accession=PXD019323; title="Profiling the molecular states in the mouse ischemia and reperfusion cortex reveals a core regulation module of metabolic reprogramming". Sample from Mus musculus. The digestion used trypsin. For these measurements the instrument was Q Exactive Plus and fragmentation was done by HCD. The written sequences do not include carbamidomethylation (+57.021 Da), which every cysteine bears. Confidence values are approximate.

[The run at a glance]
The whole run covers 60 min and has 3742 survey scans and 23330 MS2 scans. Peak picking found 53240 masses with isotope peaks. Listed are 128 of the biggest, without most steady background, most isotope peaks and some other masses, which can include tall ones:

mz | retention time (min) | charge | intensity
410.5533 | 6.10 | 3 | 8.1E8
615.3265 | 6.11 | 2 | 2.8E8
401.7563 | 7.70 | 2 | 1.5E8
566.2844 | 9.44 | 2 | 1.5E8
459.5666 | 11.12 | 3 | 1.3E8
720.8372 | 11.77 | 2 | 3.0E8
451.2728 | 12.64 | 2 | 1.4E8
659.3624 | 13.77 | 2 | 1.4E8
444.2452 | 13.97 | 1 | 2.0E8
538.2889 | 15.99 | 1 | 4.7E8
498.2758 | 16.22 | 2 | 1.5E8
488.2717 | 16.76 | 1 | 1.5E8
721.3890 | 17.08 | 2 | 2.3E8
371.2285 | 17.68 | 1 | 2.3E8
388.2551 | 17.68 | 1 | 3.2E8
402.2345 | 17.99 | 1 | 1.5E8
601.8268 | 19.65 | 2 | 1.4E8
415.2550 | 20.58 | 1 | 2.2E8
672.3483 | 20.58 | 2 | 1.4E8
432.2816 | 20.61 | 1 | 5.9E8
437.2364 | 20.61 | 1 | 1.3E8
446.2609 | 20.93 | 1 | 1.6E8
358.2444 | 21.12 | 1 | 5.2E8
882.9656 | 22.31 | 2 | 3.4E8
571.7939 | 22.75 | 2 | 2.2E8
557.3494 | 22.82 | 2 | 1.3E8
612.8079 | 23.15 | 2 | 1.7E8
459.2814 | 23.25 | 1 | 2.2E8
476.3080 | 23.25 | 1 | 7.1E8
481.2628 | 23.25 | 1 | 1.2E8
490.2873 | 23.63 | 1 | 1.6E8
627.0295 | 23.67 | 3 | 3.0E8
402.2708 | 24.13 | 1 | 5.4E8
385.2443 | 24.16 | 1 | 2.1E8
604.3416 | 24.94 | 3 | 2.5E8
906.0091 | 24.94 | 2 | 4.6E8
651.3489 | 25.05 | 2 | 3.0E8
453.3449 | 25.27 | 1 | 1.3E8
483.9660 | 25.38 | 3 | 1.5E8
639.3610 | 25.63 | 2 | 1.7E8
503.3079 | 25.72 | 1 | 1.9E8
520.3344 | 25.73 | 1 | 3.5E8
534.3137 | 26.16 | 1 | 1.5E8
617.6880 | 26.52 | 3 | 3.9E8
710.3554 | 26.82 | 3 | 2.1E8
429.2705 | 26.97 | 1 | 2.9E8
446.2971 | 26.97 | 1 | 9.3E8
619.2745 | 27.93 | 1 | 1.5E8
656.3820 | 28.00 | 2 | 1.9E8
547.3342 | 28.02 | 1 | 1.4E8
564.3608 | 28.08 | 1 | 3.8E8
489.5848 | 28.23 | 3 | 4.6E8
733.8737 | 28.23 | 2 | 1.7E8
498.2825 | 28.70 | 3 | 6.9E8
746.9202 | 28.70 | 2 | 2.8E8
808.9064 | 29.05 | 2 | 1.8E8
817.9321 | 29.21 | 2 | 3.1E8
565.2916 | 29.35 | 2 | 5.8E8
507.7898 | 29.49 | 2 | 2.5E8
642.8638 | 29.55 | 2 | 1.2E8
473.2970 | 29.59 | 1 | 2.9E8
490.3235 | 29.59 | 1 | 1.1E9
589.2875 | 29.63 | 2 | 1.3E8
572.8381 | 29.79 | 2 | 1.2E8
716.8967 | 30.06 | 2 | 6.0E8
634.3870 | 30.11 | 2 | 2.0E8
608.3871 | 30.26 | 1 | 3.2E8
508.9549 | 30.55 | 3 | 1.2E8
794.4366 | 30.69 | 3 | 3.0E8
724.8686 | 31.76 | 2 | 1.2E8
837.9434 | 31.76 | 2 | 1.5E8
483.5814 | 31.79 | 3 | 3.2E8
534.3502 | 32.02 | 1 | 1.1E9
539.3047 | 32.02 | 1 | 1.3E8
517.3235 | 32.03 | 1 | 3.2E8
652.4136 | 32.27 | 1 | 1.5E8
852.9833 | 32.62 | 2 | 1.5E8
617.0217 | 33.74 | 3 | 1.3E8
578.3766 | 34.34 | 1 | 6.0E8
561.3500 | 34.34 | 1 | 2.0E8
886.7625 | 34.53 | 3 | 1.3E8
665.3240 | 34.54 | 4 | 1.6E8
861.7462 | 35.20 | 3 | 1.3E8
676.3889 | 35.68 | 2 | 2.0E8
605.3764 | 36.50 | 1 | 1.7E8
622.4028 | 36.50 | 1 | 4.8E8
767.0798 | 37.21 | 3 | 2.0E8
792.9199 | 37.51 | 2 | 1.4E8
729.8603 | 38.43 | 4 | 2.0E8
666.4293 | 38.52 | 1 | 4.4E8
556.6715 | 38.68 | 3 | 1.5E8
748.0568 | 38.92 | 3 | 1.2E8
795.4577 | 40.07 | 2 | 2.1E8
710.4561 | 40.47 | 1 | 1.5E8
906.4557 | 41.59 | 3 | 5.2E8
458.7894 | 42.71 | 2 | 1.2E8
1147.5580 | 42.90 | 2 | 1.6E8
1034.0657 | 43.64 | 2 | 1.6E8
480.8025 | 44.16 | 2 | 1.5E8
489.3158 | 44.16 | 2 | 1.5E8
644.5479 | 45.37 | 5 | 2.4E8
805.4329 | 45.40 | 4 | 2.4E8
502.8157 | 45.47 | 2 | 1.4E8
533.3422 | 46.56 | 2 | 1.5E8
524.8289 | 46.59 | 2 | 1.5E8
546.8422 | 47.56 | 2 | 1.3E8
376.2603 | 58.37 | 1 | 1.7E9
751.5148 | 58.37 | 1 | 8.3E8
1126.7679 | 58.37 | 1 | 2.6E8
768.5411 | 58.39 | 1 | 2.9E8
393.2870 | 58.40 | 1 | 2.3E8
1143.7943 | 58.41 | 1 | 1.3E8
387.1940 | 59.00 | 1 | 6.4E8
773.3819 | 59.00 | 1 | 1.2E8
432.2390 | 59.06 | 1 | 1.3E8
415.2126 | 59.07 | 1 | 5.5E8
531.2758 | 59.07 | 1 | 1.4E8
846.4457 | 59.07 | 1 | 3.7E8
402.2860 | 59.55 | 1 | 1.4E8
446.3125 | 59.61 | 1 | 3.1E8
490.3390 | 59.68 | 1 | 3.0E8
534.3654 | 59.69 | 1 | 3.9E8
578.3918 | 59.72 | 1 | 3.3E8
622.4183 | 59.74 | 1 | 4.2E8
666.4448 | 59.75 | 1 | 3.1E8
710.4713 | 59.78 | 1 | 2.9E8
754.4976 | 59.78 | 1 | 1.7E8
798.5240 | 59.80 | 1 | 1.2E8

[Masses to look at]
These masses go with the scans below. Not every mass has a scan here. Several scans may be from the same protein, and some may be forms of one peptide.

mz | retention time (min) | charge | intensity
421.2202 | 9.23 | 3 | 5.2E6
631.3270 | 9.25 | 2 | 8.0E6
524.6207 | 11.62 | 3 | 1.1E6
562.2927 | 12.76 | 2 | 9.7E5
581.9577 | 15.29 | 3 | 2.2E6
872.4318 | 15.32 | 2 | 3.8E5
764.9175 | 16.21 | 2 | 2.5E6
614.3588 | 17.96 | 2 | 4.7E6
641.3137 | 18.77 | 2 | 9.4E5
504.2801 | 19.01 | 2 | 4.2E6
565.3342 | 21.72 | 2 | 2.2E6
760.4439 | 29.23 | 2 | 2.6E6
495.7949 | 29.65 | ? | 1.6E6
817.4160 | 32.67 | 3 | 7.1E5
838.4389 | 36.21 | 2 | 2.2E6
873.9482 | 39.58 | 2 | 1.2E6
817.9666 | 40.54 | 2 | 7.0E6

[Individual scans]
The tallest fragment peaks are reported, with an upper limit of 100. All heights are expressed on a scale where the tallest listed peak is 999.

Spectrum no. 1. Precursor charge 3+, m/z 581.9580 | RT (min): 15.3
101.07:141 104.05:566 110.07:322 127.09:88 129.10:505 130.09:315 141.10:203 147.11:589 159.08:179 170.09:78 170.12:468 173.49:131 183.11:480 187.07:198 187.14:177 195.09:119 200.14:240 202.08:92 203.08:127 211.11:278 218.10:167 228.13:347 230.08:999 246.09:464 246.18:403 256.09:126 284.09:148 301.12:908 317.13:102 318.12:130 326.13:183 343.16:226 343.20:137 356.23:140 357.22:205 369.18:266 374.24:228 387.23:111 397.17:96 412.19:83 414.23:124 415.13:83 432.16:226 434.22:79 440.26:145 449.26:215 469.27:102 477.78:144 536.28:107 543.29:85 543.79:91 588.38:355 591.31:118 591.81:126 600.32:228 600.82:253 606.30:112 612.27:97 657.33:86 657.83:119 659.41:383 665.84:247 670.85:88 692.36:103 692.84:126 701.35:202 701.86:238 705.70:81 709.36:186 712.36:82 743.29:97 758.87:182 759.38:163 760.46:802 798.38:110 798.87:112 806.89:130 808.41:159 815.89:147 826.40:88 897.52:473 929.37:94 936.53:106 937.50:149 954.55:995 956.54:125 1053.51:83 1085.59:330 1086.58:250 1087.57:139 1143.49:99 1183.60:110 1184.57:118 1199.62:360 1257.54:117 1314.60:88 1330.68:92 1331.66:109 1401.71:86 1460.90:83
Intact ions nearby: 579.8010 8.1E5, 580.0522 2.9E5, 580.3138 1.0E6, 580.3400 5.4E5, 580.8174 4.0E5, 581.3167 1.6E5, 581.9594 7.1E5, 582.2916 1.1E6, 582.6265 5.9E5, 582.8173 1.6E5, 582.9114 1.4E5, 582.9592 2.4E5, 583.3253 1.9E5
Assignments:
ion	m/z
y1	147.11
y2	246.18
y3	374.24
y4	588.38
y5	659.41
y6	760.46
y7	897.52
y7++	449.26
y8	954.55
y8++	477.78
y9	1085.59
y9++	543.29
y10	1199.62
y10++	600.32
y11	1330.68
y11++	665.84
y12	1401.71
y12++	701.35
y13++	758.87
y14++	815.89
b2	228.13
b3	343.16
y1-H2O	129.10
y1-NH3	130.09
y3-H2O	356.23
y3-NH3	357.22
y7-H2O++	440.26
y8-H2O	936.53
y8-NH3	937.50
y8-NH3++	469.27
y10-H2O++	591.31
y10-NH3++	591.81
y11-NH3++	657.33
y12-H2O++	692.36
y12-NH3++	692.84
y14-H2O++	806.89
b2-NH3	211.11
b3-NH3	326.13
b4-NH3	397.17
a2	200.14
int DA-CO	159.08
int DA	187.07
int GH	195.09
int ND-CO	202.08
int AM	203.08
int MN-CO	218.10
int ND	230.08
int MN	246.09
int NDA	301.12
int AMN	317.13
int DAM	318.12
int K[hydroxyisobutyryl]Q	343.20
int TAK[hydroxyisobutyryl]	387.23
int NDAM	432.16
immonium Q	101.07
immonium M	104.05
immonium H	110.07
y9++ M+1	543.79
y10++ M+1	600.82
y11-NH3++ M+1	657.83
y12++ M+1	701.86
Proposed peptide: INDAMNMGHTAK[hydroxyisobutyryl]QVK [0.90]

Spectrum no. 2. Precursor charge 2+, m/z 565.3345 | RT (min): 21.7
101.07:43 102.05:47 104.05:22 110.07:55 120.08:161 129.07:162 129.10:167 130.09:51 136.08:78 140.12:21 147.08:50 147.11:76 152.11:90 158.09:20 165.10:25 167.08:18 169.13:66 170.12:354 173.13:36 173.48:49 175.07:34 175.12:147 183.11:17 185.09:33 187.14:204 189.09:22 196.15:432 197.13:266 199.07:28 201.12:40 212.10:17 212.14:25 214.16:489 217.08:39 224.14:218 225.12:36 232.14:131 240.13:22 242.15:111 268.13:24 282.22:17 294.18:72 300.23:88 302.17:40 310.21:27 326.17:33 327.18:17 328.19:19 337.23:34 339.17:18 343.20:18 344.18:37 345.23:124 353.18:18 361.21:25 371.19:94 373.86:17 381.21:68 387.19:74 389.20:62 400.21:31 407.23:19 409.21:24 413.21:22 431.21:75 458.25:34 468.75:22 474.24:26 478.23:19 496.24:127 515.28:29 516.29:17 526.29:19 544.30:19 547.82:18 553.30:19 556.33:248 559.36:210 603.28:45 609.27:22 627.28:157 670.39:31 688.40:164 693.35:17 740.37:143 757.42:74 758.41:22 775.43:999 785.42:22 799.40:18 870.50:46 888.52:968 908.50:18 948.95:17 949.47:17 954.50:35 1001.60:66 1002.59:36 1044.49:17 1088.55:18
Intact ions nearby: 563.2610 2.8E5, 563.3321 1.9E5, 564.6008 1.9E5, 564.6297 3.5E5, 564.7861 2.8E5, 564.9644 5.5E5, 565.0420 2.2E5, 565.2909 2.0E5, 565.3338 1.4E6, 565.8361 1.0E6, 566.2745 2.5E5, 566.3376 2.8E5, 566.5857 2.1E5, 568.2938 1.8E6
Assignments:
ion	m/z
y1	175.12
y2	232.14
y3	345.23
y4	559.36
y5	688.40
y6	775.43
y7	888.52
y8	1001.60
b2	242.15
y1-NH3	158.09
y3-NH3	328.19
y5-H2O	670.39
y6-H2O	757.42
y6-NH3	758.41
y7-H2O	870.50
b2-H2O	224.14
b2-NH3	225.12
b3-H2O	337.23
b5-H2O	553.30
a1	101.07
a2	214.16
precursor-H2O++	556.33
int IS-CO	173.13
int IS-H2O	183.11
int SE-CO	189.09
int SE-H2O	199.07
int IS	201.12
int SE	217.08
int EK[hydroxyisobutyryl]-H2O	326.17
int EK[hydroxyisobutyryl]	344.18
int SEK[hydroxyisobutyryl]	431.21
int ISEK[hydroxyisobutyryl]	544.30
immonium E	102.05
Proposed peptide: QIISEK[hydroxyisobutyryl]LGR [0.90]

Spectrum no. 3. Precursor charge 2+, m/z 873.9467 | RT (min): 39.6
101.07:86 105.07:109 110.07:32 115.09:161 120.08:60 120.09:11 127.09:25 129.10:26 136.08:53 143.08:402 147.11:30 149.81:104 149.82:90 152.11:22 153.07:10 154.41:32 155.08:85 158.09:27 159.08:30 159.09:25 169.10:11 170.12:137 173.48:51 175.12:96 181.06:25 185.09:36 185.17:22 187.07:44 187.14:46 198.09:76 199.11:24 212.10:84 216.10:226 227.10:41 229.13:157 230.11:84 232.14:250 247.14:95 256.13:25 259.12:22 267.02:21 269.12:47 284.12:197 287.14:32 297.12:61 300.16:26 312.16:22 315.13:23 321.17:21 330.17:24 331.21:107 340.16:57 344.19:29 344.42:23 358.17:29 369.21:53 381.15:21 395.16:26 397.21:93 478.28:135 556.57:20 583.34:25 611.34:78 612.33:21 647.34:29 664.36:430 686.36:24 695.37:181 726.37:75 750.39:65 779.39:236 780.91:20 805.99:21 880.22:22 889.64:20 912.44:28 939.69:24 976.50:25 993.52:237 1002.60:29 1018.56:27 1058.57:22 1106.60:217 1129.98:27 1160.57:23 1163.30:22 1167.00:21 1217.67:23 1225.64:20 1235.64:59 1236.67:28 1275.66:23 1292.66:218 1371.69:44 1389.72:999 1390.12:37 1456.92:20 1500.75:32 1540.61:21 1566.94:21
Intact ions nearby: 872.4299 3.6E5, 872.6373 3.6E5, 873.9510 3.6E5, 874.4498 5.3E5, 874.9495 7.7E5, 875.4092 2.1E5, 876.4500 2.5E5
Assignments:
ion	m/z
y1	175.12
y2	232.14
y3	331.21
y4	478.28
y5	664.36
y6	779.39
y7	993.52
y8	1106.60
y9	1235.64
y10	1292.66
y11	1389.72
y11++	695.37
b2	143.08
b3	230.11
b4	358.17
y1-NH3	158.09
y11-H2O++	686.36
y12-NH3	1500.75
y12-H2O++	750.39
b3-H2O	212.10
b4-H2O	340.16
a2	115.09
int PG-CO	127.09
int PG	155.08
int AS	159.08
int GE	187.07
int SQ-H2O	198.09
int SQ	216.10
int ASQ-H2O	269.12
int PGE	284.12
int ASQ	287.14
int PGEL	397.21
int PGELK[hydroxyisobutyryl]	611.34
int PGELK[hydroxyisobutyryl]D	726.37
immonium Q	101.07
immonium F	120.08
immonium W	159.09
Proposed peptide: AASQPGELK[hydroxyisobutyryl]DWFVGR [0.90]

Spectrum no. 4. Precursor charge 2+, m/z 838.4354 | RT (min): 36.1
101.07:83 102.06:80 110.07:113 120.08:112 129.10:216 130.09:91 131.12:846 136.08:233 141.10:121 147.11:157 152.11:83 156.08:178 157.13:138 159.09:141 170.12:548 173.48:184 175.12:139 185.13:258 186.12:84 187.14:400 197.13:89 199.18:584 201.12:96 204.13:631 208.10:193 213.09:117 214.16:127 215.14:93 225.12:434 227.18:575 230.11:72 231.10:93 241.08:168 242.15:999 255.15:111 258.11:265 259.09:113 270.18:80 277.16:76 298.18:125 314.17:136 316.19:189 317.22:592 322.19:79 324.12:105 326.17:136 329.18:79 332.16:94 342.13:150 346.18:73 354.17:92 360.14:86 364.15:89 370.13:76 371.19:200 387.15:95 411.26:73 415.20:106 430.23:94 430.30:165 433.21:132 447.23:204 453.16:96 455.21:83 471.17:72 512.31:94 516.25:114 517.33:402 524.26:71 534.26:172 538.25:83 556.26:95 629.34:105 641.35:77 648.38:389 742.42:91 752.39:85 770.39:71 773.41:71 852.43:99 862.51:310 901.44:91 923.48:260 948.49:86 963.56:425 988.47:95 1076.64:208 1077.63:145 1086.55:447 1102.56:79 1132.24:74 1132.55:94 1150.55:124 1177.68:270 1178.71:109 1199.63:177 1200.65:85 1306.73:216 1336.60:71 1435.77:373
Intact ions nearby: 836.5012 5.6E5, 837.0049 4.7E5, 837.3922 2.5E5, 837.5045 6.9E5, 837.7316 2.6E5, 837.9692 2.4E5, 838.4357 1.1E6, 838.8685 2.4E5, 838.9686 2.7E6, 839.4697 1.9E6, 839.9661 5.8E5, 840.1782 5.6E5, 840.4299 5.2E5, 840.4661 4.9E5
Assignments:
ion	m/z
y1	175.12
y2	322.19
y4	524.26
y6	852.43
y7	923.48
y8	1086.55
y9	1199.63
b2	185.13
b3	314.17
a2	157.13
immonium E	102.06
immonium F	120.08
immonium Y	136.08
Proposed peptide: LAEYLYANK[hydroxyisobutyryl]MAFR [0.40]; else anything else [0.60]

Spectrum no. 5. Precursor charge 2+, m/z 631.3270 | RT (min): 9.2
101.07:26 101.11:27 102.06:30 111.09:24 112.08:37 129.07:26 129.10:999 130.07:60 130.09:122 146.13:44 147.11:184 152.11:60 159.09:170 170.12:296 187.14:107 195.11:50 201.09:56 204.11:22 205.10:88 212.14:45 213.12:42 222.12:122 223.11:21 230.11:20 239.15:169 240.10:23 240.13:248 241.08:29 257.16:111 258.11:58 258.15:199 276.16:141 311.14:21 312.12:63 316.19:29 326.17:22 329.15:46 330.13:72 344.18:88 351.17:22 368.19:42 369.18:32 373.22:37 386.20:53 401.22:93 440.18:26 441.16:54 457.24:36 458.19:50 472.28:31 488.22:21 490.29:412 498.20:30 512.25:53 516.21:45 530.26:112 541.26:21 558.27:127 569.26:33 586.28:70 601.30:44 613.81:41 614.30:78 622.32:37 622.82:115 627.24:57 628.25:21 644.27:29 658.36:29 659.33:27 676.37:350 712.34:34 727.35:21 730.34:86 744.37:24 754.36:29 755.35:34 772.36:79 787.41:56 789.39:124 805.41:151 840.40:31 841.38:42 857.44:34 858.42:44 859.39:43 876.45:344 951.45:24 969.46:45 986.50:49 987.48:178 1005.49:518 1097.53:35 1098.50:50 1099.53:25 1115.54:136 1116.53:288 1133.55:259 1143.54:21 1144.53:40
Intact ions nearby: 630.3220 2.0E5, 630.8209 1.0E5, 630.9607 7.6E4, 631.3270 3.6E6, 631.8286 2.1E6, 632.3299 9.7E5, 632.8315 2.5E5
Assignments:
ion	m/z
y1	147.11
y2	276.16
y3	490.29
y4	676.37
y5	805.41
y6	876.45
y7	1005.49
y8	1133.55
b2	257.16
b3	386.20
b4	457.24
b5	586.28
b6	772.36
b7	986.50
b8	1115.54
b8++	558.27
y1-H2O	129.10
y1-NH3	130.09
y2-H2O	258.15
y3-H2O	472.28
y4-H2O	658.36
y5-H2O	787.41
y7-H2O	987.48
y8-NH3	1116.53
b2-H2O	239.15
b2-NH3	240.13
b3-H2O	368.19
b3-NH3	369.18
b5-NH3	569.26
b6-H2O	754.36
b8-H2O	1097.53
b8-NH3	1098.50
a1	101.11
a6	744.37
precursor-H2O++	622.32
precursor-NH3++	622.82
int EA	201.09
int QE-CO	230.11
int QE-H2O	240.10
int QE	258.11
int QEA-H2O	311.14
int EAE-H2O	312.12
int K[hydroxyisobutyryl]E-CO	316.19
int K[hydroxyisobutyryl]E-H2O	326.17
int QEA	329.15
int EAE	330.13
int K[hydroxyisobutyryl]E	344.18
int WK[hydroxyisobutyryl]-CO	373.22
int WK[hydroxyisobutyryl]	401.22
int QEAE	458.19
int EWK[hydroxyisobutyryl]-H2O	512.25
int EWK[hydroxyisobutyryl]	530.26
int AEWK[hydroxyisobutyryl]	601.30
immonium Q	101.07
immonium E	102.06
immonium W	159.09
Proposed peptide: KQEAEWK[hydroxyisobutyryl]EK [0.90]

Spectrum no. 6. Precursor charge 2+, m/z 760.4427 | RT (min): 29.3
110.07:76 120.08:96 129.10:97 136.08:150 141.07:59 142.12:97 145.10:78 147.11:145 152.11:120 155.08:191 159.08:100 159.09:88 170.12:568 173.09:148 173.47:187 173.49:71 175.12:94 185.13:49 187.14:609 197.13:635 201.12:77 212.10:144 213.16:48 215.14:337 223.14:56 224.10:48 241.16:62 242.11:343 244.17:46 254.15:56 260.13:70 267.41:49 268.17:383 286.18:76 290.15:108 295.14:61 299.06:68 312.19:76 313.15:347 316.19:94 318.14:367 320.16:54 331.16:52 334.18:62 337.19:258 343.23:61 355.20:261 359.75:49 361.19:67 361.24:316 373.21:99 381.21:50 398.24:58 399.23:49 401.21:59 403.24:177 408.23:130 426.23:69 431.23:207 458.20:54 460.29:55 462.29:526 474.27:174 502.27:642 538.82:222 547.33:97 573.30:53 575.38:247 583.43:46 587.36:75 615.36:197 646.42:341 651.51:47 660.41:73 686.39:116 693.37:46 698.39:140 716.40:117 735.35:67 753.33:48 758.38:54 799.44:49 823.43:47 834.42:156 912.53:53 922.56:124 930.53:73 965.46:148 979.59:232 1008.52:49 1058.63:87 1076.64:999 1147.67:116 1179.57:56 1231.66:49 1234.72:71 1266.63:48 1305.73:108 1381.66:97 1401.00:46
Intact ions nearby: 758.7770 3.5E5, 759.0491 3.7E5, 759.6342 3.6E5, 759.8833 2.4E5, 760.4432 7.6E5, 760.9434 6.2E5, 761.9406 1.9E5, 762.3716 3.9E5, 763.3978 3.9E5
Assignments:
ion	m/z
y1	147.11
y2	361.24
y3	462.29
y4	575.38
y5	646.42
y7	922.56
y8	979.59
y9	1076.64
y9++	538.82
y10	1147.67
y11	1234.72
y12	1305.73
b2	215.14
b3	286.18
b4	373.21
y1-H2O	129.10
y2-H2O	343.23
y9-H2O	1058.63
b2-H2O	197.13
b3-H2O	268.17
b4-H2O	355.20
b5-H2O	426.23
a2	187.14
int AS-H2O	141.07
int TA-CO	145.10
int PG	155.08
int AS	159.08
int TA	173.09
int LA	185.13
int TAS-H2O	242.11
int TAS	260.13
int SAPG	313.15
int TK[hydroxyisobutyryl]	316.19
int PGY	318.14
int TASA	331.16
int GYL	334.18
int PGYL	431.23
int PGYLA	502.27
int PGYLAI	615.36
immonium Y	136.08
Proposed peptide: LTASAPGYLAITK[hydroxyisobutyryl]K [0.90]

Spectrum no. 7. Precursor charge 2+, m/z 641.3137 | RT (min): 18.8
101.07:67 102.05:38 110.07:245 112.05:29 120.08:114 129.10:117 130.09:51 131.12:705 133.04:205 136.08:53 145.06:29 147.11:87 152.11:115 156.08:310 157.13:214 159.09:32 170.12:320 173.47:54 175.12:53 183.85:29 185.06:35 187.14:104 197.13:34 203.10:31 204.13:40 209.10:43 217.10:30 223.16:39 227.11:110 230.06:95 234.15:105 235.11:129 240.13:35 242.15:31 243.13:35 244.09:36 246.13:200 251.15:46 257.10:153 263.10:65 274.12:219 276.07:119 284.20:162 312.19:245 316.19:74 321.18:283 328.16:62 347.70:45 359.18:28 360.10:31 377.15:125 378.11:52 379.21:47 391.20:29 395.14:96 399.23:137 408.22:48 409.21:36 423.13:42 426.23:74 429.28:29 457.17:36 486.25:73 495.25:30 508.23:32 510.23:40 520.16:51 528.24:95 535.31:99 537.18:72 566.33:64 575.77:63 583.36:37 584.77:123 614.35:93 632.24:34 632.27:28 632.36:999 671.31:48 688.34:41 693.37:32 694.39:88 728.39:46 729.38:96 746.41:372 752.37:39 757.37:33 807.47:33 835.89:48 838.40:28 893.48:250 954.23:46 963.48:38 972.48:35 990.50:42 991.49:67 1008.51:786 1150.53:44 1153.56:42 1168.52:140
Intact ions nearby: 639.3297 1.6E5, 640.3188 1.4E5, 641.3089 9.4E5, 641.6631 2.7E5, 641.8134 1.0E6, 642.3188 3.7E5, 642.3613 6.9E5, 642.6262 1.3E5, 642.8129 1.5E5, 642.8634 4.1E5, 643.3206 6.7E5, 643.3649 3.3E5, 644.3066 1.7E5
Assignments:
ion	m/z
y1	147.11
y2	234.15
y3	321.18
y4	535.31
y5	632.36
y6	746.41
y7	893.48
y8	1008.51
y9++	584.77
b2	274.12
y1-H2O	129.10
y1-NH3	130.09
y5-H2O	614.35
y6-H2O	728.39
y6-NH3	729.38
y8-H2O	990.50
y8-NH3	991.49
y9-H2O	1150.53
y9-H2O++	575.77
a2	246.13
int DF-CO	235.11
int DF	263.10
int CD	276.07
int PK[hydroxyisobutyryl]-CO	284.20
int PK[hydroxyisobutyryl]	312.19
int DFN	377.15
int PK[hydroxyisobutyryl]S	399.23
int CDF	423.13
int NPK[hydroxyisobutyryl]	426.23
int PK[hydroxyisobutyryl]SS	486.25
int CDFN	537.18
immonium F	120.08
immonium C(cam)	133.04
Proposed peptide: LCDFNPK[hydroxyisobutyryl]SSK [0.90]

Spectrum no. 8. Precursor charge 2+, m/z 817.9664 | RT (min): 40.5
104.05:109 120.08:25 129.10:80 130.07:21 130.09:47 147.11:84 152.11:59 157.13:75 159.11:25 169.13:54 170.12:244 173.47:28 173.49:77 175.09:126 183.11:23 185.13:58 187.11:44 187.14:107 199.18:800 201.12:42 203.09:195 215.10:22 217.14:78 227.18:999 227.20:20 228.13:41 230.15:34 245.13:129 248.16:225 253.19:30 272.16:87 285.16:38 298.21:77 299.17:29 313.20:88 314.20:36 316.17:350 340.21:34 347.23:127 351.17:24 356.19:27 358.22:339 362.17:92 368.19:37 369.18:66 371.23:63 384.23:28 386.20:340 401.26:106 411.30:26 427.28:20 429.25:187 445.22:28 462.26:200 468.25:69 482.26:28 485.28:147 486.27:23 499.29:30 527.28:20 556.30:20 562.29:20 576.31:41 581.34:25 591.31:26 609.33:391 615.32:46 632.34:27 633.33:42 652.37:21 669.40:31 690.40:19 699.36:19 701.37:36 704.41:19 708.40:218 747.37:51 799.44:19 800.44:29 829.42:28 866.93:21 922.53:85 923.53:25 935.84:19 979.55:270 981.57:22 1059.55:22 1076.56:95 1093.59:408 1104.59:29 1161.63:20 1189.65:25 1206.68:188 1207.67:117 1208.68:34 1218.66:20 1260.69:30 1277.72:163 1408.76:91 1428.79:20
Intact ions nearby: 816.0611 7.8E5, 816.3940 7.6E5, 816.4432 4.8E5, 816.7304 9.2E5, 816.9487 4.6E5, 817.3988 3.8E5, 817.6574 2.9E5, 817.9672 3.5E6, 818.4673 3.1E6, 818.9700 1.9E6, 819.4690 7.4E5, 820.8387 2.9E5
Assignments:
ion	m/z
y1	147.11
y2	248.16
y3	347.23
y4	462.26
y5	609.33
y6	708.40
y7	922.53
y8	979.55
y9	1093.59
y10	1206.68
y11	1277.72
y12	1408.76
b2	227.18
b3	358.22
b4	429.25
y1-H2O	129.10
y1-NH3	130.09
y2-H2O	230.15
y5-H2O	591.31
y9-NH3	1076.56
y10-NH3	1189.65
y11-NH3	1260.69
b3-H2O	340.21
a2	199.18
a4	401.26
int AI-CO	157.13
int MA-CO	175.09
int VT-H2O	183.11
int AI	185.13
int DV-CO	187.11
int VT	201.12
int MA	203.09
int DV	215.10
int LM-CO	217.14
int IN	228.13
int LM	245.13
int GK[hydroxyisobutyryl]	272.16
int ING	285.16
int AIN	299.17
int LMA	316.17
int AING	356.19
int VFD	362.17
int GK[hydroxyisobutyryl]V	371.23
int NGK[hydroxyisobutyryl]	386.20
int NGK[hydroxyisobutyryl]V	485.28
int INGK[hydroxyisobutyryl]	499.29
int K[hydroxyisobutyryl]VFD	576.31
immonium M	104.05
immonium F	120.08
Proposed peptide: ILMAINGK[hydroxyisobutyryl]VFDVTK [0.90]

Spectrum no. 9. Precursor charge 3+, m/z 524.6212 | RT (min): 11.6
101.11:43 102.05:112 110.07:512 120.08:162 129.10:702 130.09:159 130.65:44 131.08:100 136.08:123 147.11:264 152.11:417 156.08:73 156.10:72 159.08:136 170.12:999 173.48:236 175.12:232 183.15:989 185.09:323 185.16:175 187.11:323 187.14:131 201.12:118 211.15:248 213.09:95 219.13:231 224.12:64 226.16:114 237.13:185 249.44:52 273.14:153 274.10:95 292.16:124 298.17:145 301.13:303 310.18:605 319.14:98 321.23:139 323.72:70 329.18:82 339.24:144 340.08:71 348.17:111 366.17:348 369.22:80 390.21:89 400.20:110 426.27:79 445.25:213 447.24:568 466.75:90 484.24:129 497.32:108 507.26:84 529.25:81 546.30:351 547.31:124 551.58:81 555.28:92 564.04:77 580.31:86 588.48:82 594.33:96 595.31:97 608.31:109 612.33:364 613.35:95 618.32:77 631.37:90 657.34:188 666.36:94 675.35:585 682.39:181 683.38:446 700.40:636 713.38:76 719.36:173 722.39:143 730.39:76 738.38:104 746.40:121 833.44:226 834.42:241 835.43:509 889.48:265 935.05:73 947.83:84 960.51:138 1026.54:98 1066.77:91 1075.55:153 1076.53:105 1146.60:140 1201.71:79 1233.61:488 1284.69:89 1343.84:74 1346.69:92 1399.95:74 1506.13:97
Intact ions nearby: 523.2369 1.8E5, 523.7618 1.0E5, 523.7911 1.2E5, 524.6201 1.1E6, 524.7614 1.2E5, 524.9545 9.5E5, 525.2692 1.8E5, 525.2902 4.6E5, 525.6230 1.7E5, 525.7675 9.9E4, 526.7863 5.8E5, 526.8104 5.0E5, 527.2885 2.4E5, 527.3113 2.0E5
Assignments:
ion	m/z
y1	147.11
y2	310.18
y3	447.24
y3++	224.12
y4	546.30
y5	675.35
y6	889.48
y6++	445.25
y7	960.51
y8	1075.55
y9	1146.60
y10	1233.61
y11	1346.69
y12++	722.39
b2	226.16
b3	339.24
b4	426.27
b5	497.32
b6	612.33
b7	683.38
b9	1026.54
b12++	713.38
y1-H2O	129.10
y1-NH3	130.09
y5-H2O	657.34
y5-H2O++	329.18
y10-H2O++	608.31
b3-H2O	321.23
b6-H2O	594.33
b6-NH3	595.31
b7-NH3	666.36
a1	101.11
int SAD	274.10
int PIS	298.17
int PISA	369.22
int VHY	400.20
int PISAD	484.24
int K[hydroxyisobutyryl]EVH	580.31
immonium E	102.05
immonium H	110.07
immonium Y	136.08
Proposed peptide: KPISADAK[hydroxyisobutyryl]EVHYK [0.90]

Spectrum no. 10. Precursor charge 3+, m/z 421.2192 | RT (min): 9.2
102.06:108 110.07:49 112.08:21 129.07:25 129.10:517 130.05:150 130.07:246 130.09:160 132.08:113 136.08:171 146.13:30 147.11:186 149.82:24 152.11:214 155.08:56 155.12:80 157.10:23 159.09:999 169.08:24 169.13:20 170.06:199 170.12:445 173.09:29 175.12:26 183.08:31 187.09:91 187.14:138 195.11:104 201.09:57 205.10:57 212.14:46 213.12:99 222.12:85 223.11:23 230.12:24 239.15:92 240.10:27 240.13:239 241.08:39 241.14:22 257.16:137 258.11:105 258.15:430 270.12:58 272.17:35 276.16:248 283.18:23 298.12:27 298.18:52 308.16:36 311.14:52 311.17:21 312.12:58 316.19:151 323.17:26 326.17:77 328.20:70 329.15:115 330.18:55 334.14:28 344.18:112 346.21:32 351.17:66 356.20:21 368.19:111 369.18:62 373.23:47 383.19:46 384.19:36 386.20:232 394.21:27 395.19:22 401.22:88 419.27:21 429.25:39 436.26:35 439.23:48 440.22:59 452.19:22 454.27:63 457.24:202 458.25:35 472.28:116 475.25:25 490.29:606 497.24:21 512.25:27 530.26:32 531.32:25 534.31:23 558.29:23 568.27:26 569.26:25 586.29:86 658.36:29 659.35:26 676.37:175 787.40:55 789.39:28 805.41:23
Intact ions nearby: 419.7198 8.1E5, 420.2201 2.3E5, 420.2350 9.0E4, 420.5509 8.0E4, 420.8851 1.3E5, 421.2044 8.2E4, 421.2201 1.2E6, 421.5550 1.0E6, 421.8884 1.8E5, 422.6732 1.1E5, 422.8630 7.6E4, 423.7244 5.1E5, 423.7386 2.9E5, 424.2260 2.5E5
Same neutral mass as scan 5, in a different charge state and at about the same time. The peaks in common include that scan's b3, b4, b5, y1, y2, y3, y4 and y5.
Assignments:
ion	m/z
y1	147.11
y2	276.16
y3	490.29
y4	676.37
y5	805.41
b2	257.16
b3	386.20
b4	457.24
b5	586.29
y1-H2O	129.10
y1-NH3	130.09
y2-H2O	258.15
y3-H2O	472.28
y4-H2O	658.36
y4-NH3++	330.18
y5-H2O	787.40
b2-H2O	239.15
b2-NH3	240.13
b3-H2O	368.19
b3-NH3	369.18
b4-H2O	439.23
b5-H2O	568.27
b5-NH3	569.26
a4	429.25
a5	558.29
int EA-CO	173.09
int EA-H2O	183.08
int EA	201.09
int QE-CO	230.12
int QE-H2O	240.10
int QE	258.11
int QEA-H2O	311.14
int K[hydroxyisobutyryl]E-CO	316.19
int K[hydroxyisobutyryl]E-H2O	326.17
int QEA	329.15
int K[hydroxyisobutyryl]E	344.18
int WK[hydroxyisobutyryl]-CO	373.23
int WK[hydroxyisobutyryl]	401.22
int EWK[hydroxyisobutyryl]-H2O	512.25
int EWK[hydroxyisobutyryl]	530.26
immonium E	102.06
immonium W	159.09
Proposed peptide: KQEAEWK[hydroxyisobutyryl]EK [0.90]

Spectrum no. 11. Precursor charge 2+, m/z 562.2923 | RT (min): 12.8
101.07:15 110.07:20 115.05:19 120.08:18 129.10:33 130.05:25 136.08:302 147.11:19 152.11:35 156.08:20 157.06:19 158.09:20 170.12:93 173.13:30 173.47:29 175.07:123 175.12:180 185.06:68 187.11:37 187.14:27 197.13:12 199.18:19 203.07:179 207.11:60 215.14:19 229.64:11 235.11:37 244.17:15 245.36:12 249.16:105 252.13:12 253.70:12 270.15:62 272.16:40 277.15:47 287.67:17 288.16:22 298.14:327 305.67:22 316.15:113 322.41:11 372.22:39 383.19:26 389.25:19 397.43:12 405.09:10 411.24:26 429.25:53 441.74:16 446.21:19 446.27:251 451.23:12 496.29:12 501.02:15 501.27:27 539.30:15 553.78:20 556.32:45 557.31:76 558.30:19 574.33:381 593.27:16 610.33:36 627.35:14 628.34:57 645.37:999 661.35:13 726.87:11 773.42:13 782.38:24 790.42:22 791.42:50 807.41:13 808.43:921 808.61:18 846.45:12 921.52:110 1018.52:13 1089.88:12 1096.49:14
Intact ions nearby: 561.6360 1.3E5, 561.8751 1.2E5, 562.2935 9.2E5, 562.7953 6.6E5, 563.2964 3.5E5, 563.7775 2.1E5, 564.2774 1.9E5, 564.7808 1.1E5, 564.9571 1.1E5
Assignments:
ion	m/z
y1	175.12
y2	389.25
y3	446.27
y4	574.33
y4++	287.67
y5	645.37
y6	808.43
y7	921.52
b2	203.07
b3	316.15
y1-NH3	158.09
y2-NH3	372.22
y3-NH3	429.25
y4-H2O	556.32
y4-NH3	557.31
y5-NH3	628.34
b2-H2O	185.06
b3-H2O	298.14
a2	175.07
a3	288.16
precursor-NH3++	553.78
int YA-CO	207.11
int YA	235.11
int GK[hydroxyisobutyryl]-CO	244.17
int LY-CO	249.16
int GK[hydroxyisobutyryl]	272.16
int LY	277.15
immonium Q	101.07
immonium Y	136.08
Proposed peptide: DSLYAQGK[hydroxyisobutyryl]R [0.90]

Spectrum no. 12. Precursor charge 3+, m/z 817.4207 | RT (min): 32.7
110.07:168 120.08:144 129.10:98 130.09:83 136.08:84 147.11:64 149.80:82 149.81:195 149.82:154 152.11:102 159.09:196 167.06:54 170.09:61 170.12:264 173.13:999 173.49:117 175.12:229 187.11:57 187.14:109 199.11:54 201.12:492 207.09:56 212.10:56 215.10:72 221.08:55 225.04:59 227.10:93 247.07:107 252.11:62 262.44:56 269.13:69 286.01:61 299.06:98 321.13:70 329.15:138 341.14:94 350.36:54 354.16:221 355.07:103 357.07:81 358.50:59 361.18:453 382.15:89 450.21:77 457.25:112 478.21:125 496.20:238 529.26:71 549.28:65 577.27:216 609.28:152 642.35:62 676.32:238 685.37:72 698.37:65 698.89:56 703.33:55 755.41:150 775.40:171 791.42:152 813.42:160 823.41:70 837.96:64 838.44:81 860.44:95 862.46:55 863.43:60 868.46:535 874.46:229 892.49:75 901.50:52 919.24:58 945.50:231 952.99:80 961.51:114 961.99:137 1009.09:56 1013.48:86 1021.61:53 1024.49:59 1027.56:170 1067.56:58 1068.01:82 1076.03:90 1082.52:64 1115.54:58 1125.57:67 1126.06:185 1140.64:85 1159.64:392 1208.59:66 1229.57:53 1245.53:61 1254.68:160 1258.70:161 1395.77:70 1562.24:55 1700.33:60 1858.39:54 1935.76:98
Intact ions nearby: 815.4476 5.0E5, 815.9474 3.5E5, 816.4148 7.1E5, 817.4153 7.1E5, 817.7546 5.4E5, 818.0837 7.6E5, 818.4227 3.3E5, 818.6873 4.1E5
Assignments:
ion	m/z
y1	175.12
y3	361.18
y5	577.27
y6	676.32
y7	775.40
y8	874.46
y9	945.50
y10	1159.64
y11	1258.70
y12	1395.77
y13++	755.41
y15++	868.46
y16++	961.51
y18++	1076.03
y19++	1125.57
b2	201.12
b5	529.26
y16-NH3++	952.99
a2	173.13
int VD-CO	187.11
int PE-CO	199.11
int VD	215.10
int PE	227.10
int NH	252.11
int VDN	329.15
int PEN	341.14
int PENH	478.21
immonium H	110.07
immonium W	159.09
Proposed peptide: SIVDNWPENHVK[hydroxyisobutyryl]AVVVTDGER [0.90]

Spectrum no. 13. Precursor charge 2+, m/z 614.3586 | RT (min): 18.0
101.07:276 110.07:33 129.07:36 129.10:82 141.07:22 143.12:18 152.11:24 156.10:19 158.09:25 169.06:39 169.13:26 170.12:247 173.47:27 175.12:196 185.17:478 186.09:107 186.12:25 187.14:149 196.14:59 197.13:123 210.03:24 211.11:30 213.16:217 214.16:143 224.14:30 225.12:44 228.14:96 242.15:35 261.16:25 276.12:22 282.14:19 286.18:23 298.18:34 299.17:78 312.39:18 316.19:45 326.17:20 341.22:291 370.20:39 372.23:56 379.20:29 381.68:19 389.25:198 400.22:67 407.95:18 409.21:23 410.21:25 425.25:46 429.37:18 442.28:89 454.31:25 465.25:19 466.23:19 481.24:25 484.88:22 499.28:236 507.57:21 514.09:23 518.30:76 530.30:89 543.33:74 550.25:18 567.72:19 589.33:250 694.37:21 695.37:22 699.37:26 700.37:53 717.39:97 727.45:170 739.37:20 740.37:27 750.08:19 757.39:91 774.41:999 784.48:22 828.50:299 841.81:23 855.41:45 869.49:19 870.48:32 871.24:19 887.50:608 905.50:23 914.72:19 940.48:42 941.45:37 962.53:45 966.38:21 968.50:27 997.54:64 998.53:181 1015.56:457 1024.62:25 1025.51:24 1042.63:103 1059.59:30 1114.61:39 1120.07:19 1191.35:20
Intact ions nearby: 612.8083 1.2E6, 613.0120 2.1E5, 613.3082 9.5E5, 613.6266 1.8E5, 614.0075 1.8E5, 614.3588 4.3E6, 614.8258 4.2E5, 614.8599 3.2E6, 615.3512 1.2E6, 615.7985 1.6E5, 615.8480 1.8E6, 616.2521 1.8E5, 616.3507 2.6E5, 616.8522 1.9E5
Assignments:
ion	m/z
y1	175.12
y2	389.25
y3	518.30
y4	589.33
y5	717.39
y6	774.41
y7	887.50
y8	1015.56
b2	213.16
b3	341.22
b4	454.31
y1-NH3	158.09
y2-NH3	372.23
y5-H2O	699.37
y5-NH3	700.37
y6-NH3	757.39
y6-NH3++	379.20
y7-H2O	869.49
y7-NH3	870.48
y8-H2O	997.54
y8-NH3	998.53
y8-H2O++	499.28
a2	185.17
int GQ	186.09
int QL-CO	214.16
int VQ	228.14
int QL	242.15
int QLG	299.17
immonium Q	101.07
Proposed peptide: LVQLGQAEK[hydroxyisobutyryl]R [0.90]

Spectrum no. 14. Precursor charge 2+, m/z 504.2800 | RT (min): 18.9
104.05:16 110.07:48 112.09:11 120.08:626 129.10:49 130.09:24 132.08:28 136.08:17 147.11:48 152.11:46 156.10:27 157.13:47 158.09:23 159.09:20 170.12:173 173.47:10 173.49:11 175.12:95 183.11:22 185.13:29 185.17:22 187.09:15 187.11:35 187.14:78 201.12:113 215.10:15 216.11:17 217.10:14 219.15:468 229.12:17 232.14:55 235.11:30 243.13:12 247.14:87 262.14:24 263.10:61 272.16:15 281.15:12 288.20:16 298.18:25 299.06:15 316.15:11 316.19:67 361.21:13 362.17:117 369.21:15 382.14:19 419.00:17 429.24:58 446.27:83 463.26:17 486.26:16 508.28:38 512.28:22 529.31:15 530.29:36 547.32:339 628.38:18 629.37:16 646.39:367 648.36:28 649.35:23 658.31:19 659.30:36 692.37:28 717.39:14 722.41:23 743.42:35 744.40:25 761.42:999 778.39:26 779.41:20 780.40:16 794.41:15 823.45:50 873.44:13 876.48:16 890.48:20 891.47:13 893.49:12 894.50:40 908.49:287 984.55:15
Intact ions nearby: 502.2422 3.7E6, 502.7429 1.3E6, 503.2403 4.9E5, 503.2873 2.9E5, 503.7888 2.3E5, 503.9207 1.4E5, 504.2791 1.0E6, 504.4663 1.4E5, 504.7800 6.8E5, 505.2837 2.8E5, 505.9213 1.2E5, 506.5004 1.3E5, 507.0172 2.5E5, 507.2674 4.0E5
Assignments:
ion	m/z
y1	175.12
y2	232.14
y3	446.27
y4	547.32
y5	646.39
y6	761.42
y7	908.49
b2	247.14
b3	362.17
y1-NH3	158.09
y3-NH3	429.24
y4-H2O	529.31
y4-NH3	530.29
y5-H2O	628.38
y5-NH3	629.37
y6-NH3	744.40
y7-H2O	890.48
y7-NH3	891.47
a2	219.15
int VT-H2O	183.11
int DV-CO	187.11
int VT	201.12
int DV	215.10
int FD-CO	235.11
int FD	263.10
int K[hydroxyisobutyryl]G	272.16
int TK[hydroxyisobutyryl]-H2O	298.18
int TK[hydroxyisobutyryl]	316.19
immonium R-NH3	112.09
immonium F	120.08
Proposed peptide: VFDVTK[hydroxyisobutyryl]GR [0.90]

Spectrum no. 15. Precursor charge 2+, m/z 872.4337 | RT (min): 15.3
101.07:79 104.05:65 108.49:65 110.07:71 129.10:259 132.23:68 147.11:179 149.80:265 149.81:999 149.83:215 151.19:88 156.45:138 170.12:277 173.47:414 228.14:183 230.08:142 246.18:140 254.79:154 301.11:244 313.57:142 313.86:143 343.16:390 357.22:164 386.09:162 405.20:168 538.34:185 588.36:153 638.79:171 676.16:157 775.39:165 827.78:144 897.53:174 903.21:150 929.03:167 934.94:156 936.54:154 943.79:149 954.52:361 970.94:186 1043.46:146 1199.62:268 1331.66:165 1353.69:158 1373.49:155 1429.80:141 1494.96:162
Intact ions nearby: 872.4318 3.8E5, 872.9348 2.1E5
The same neutral mass as scan 1, in a different charge state and at about the same time. Recurring here: scan 1's b2, b3, y1, y2, y4, y7 and y10.
Assignments:
ion	m/z
y1	147.11
y2	246.18
y4	588.36
y7	897.53
y8	954.52
y10	1199.62
b2	228.14
b3	343.16
y1-H2O	129.10
y3-NH3	357.22
y8-H2O	936.54
int NDA	301.11
immonium Q	101.07
immonium M	104.05
immonium H	110.07
Proposed peptide: INDAMNMGHTAK[hydroxyisobutyryl]QVK [0.90]

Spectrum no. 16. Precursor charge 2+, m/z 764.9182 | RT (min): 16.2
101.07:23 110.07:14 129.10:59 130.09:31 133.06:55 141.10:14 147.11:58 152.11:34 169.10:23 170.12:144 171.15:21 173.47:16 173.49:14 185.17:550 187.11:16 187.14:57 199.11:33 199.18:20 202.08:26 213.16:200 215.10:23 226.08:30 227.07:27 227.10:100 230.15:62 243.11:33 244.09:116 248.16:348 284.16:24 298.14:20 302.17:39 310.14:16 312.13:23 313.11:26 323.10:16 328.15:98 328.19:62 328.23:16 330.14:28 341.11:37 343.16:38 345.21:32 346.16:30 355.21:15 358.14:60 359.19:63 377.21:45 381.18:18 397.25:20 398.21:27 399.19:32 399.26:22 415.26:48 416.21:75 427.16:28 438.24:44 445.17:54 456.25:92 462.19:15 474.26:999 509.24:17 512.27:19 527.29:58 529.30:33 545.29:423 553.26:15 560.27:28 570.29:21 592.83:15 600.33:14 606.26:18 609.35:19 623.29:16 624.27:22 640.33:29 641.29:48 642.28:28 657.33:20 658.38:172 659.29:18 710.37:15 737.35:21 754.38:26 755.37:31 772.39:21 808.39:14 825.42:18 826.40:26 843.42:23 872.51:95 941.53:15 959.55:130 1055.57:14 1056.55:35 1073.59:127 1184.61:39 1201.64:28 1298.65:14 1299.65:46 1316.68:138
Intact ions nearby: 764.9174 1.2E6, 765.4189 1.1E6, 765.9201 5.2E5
Assignments:
ion	m/z
y1	147.11
y2	248.16
y3	377.21
y4	474.26
y5	545.29
y6	658.38
y7	872.51
y8	959.55
y9	1073.59
y10	1201.64
y11	1316.68
b2	213.16
b3	328.19
b4	456.25
b5	570.29
b6	657.33
b9	1055.57
y1-H2O	129.10
y1-NH3	130.09
y2-H2O	230.15
y3-H2O	359.19
y5-H2O	527.29
y8-H2O	941.53
y9-NH3	1056.55
y10-NH3	1184.61
y11-H2O	1298.65
y11-NH3	1299.65
b4-H2O	438.24
b5-NH3	553.26
a2	185.17
int AP-CO	141.10
int AP	169.10
int VD-CO	187.11
int PE-CO	199.11
int NS	202.08
int VD	215.10
int PE	227.10
int QN	243.11
int DQ	244.09
int APE	298.14
int SK[hydroxyisobutyryl]	302.17
int PET-H2O	310.14
int QNS-H2O	312.13
int PET	328.15
int QNS	330.14
int VDQ	343.16
int DQN	358.14
int SK[hydroxyisobutyryl]L-H2O	397.25
int NSK[hydroxyisobutyryl]-H2O	398.21
int APET	399.19
int K[hydroxyisobutyryl]LA	399.26
int SK[hydroxyisobutyryl]L	415.26
int NSK[hydroxyisobutyryl]	416.21
int DQNS	445.17
int NSK[hydroxyisobutyryl]L	529.30
immonium Q	101.07
Proposed peptide: IVDQNSK[hydroxyisobutyryl]LAPETK [0.90]

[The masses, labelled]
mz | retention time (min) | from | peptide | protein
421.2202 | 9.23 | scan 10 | KQEAEWK[hydroxyisobutyryl]EK | Clta
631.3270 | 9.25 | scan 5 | KQEAEWK[hydroxyisobutyryl]EK | Clta
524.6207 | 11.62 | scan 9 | KPISADAK[hydroxyisobutyryl]EVHYK | Fhl1
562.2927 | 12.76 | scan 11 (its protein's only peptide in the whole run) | DSLYAQGK[hydroxyisobutyryl]R | Rpl36a (rests on one peptide)
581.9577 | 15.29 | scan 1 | INDAMNMGHTAK[hydroxyisobutyryl]QVK | Coq9
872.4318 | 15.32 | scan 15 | INDAMNMGHTAK[hydroxyisobutyryl]QVK | Coq9
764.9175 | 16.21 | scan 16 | IVDQNSK[hydroxyisobutyryl]LAPETK | Cpe
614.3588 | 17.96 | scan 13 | LVQLGQAEK[hydroxyisobutyryl]R | Coq9
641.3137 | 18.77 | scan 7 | LCDFNPK[hydroxyisobutyryl]SSK | Clta (or a close relative)
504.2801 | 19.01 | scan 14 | VFDVTK[hydroxyisobutyryl]GR | Pgrmc1
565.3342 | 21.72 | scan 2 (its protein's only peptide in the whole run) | QIISEK[hydroxyisobutyryl]LGR | Arfip1 (rests on one peptide)
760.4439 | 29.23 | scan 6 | LTASAPGYLAITK[hydroxyisobutyryl]K | Cpe
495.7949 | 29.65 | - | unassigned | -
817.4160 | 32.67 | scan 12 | SIVDNWPENHVK[hydroxyisobutyryl]AVVVTDGER | Me2
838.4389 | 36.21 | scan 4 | LAEYLYANK[hydroxyisobutyryl]MAFR (only a guess) | Me2, if the peptide is right
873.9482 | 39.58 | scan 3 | AASQPGELK[hydroxyisobutyryl]DWFVGR | Cpe
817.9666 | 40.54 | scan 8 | ILMAINGK[hydroxyisobutyryl]VFDVTK | Pgrmc1

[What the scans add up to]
- Scans 1, 13 and 15: 2 peptides of Ubiquinone biosynthesis protein COQ9, mitochondrial (Coq9, Q8K1Z0). These scans cover residues 162-171 and 272-286 of its 313 residues.
- Scans 3, 6 and 16: 3 peptides of Carboxypeptidase E (Cpe, Q00493). These scans cover residues 165-179, 218-230 and 421-434 of its 476 residues.
- Scans 5, 7 and 10: 2 peptides of Clathrin light chain A (Clta, O08585). These scans cover residues 129-137 and 204-213 of its 235 residues. 1 of the peptides could also come from a close relative.
- Scans 8 and 14: 2 peptides of Membrane-associated progesterone receptor component 1 (Pgrmc1, O55022). These scans cover residues 89-104 of its 195 residues.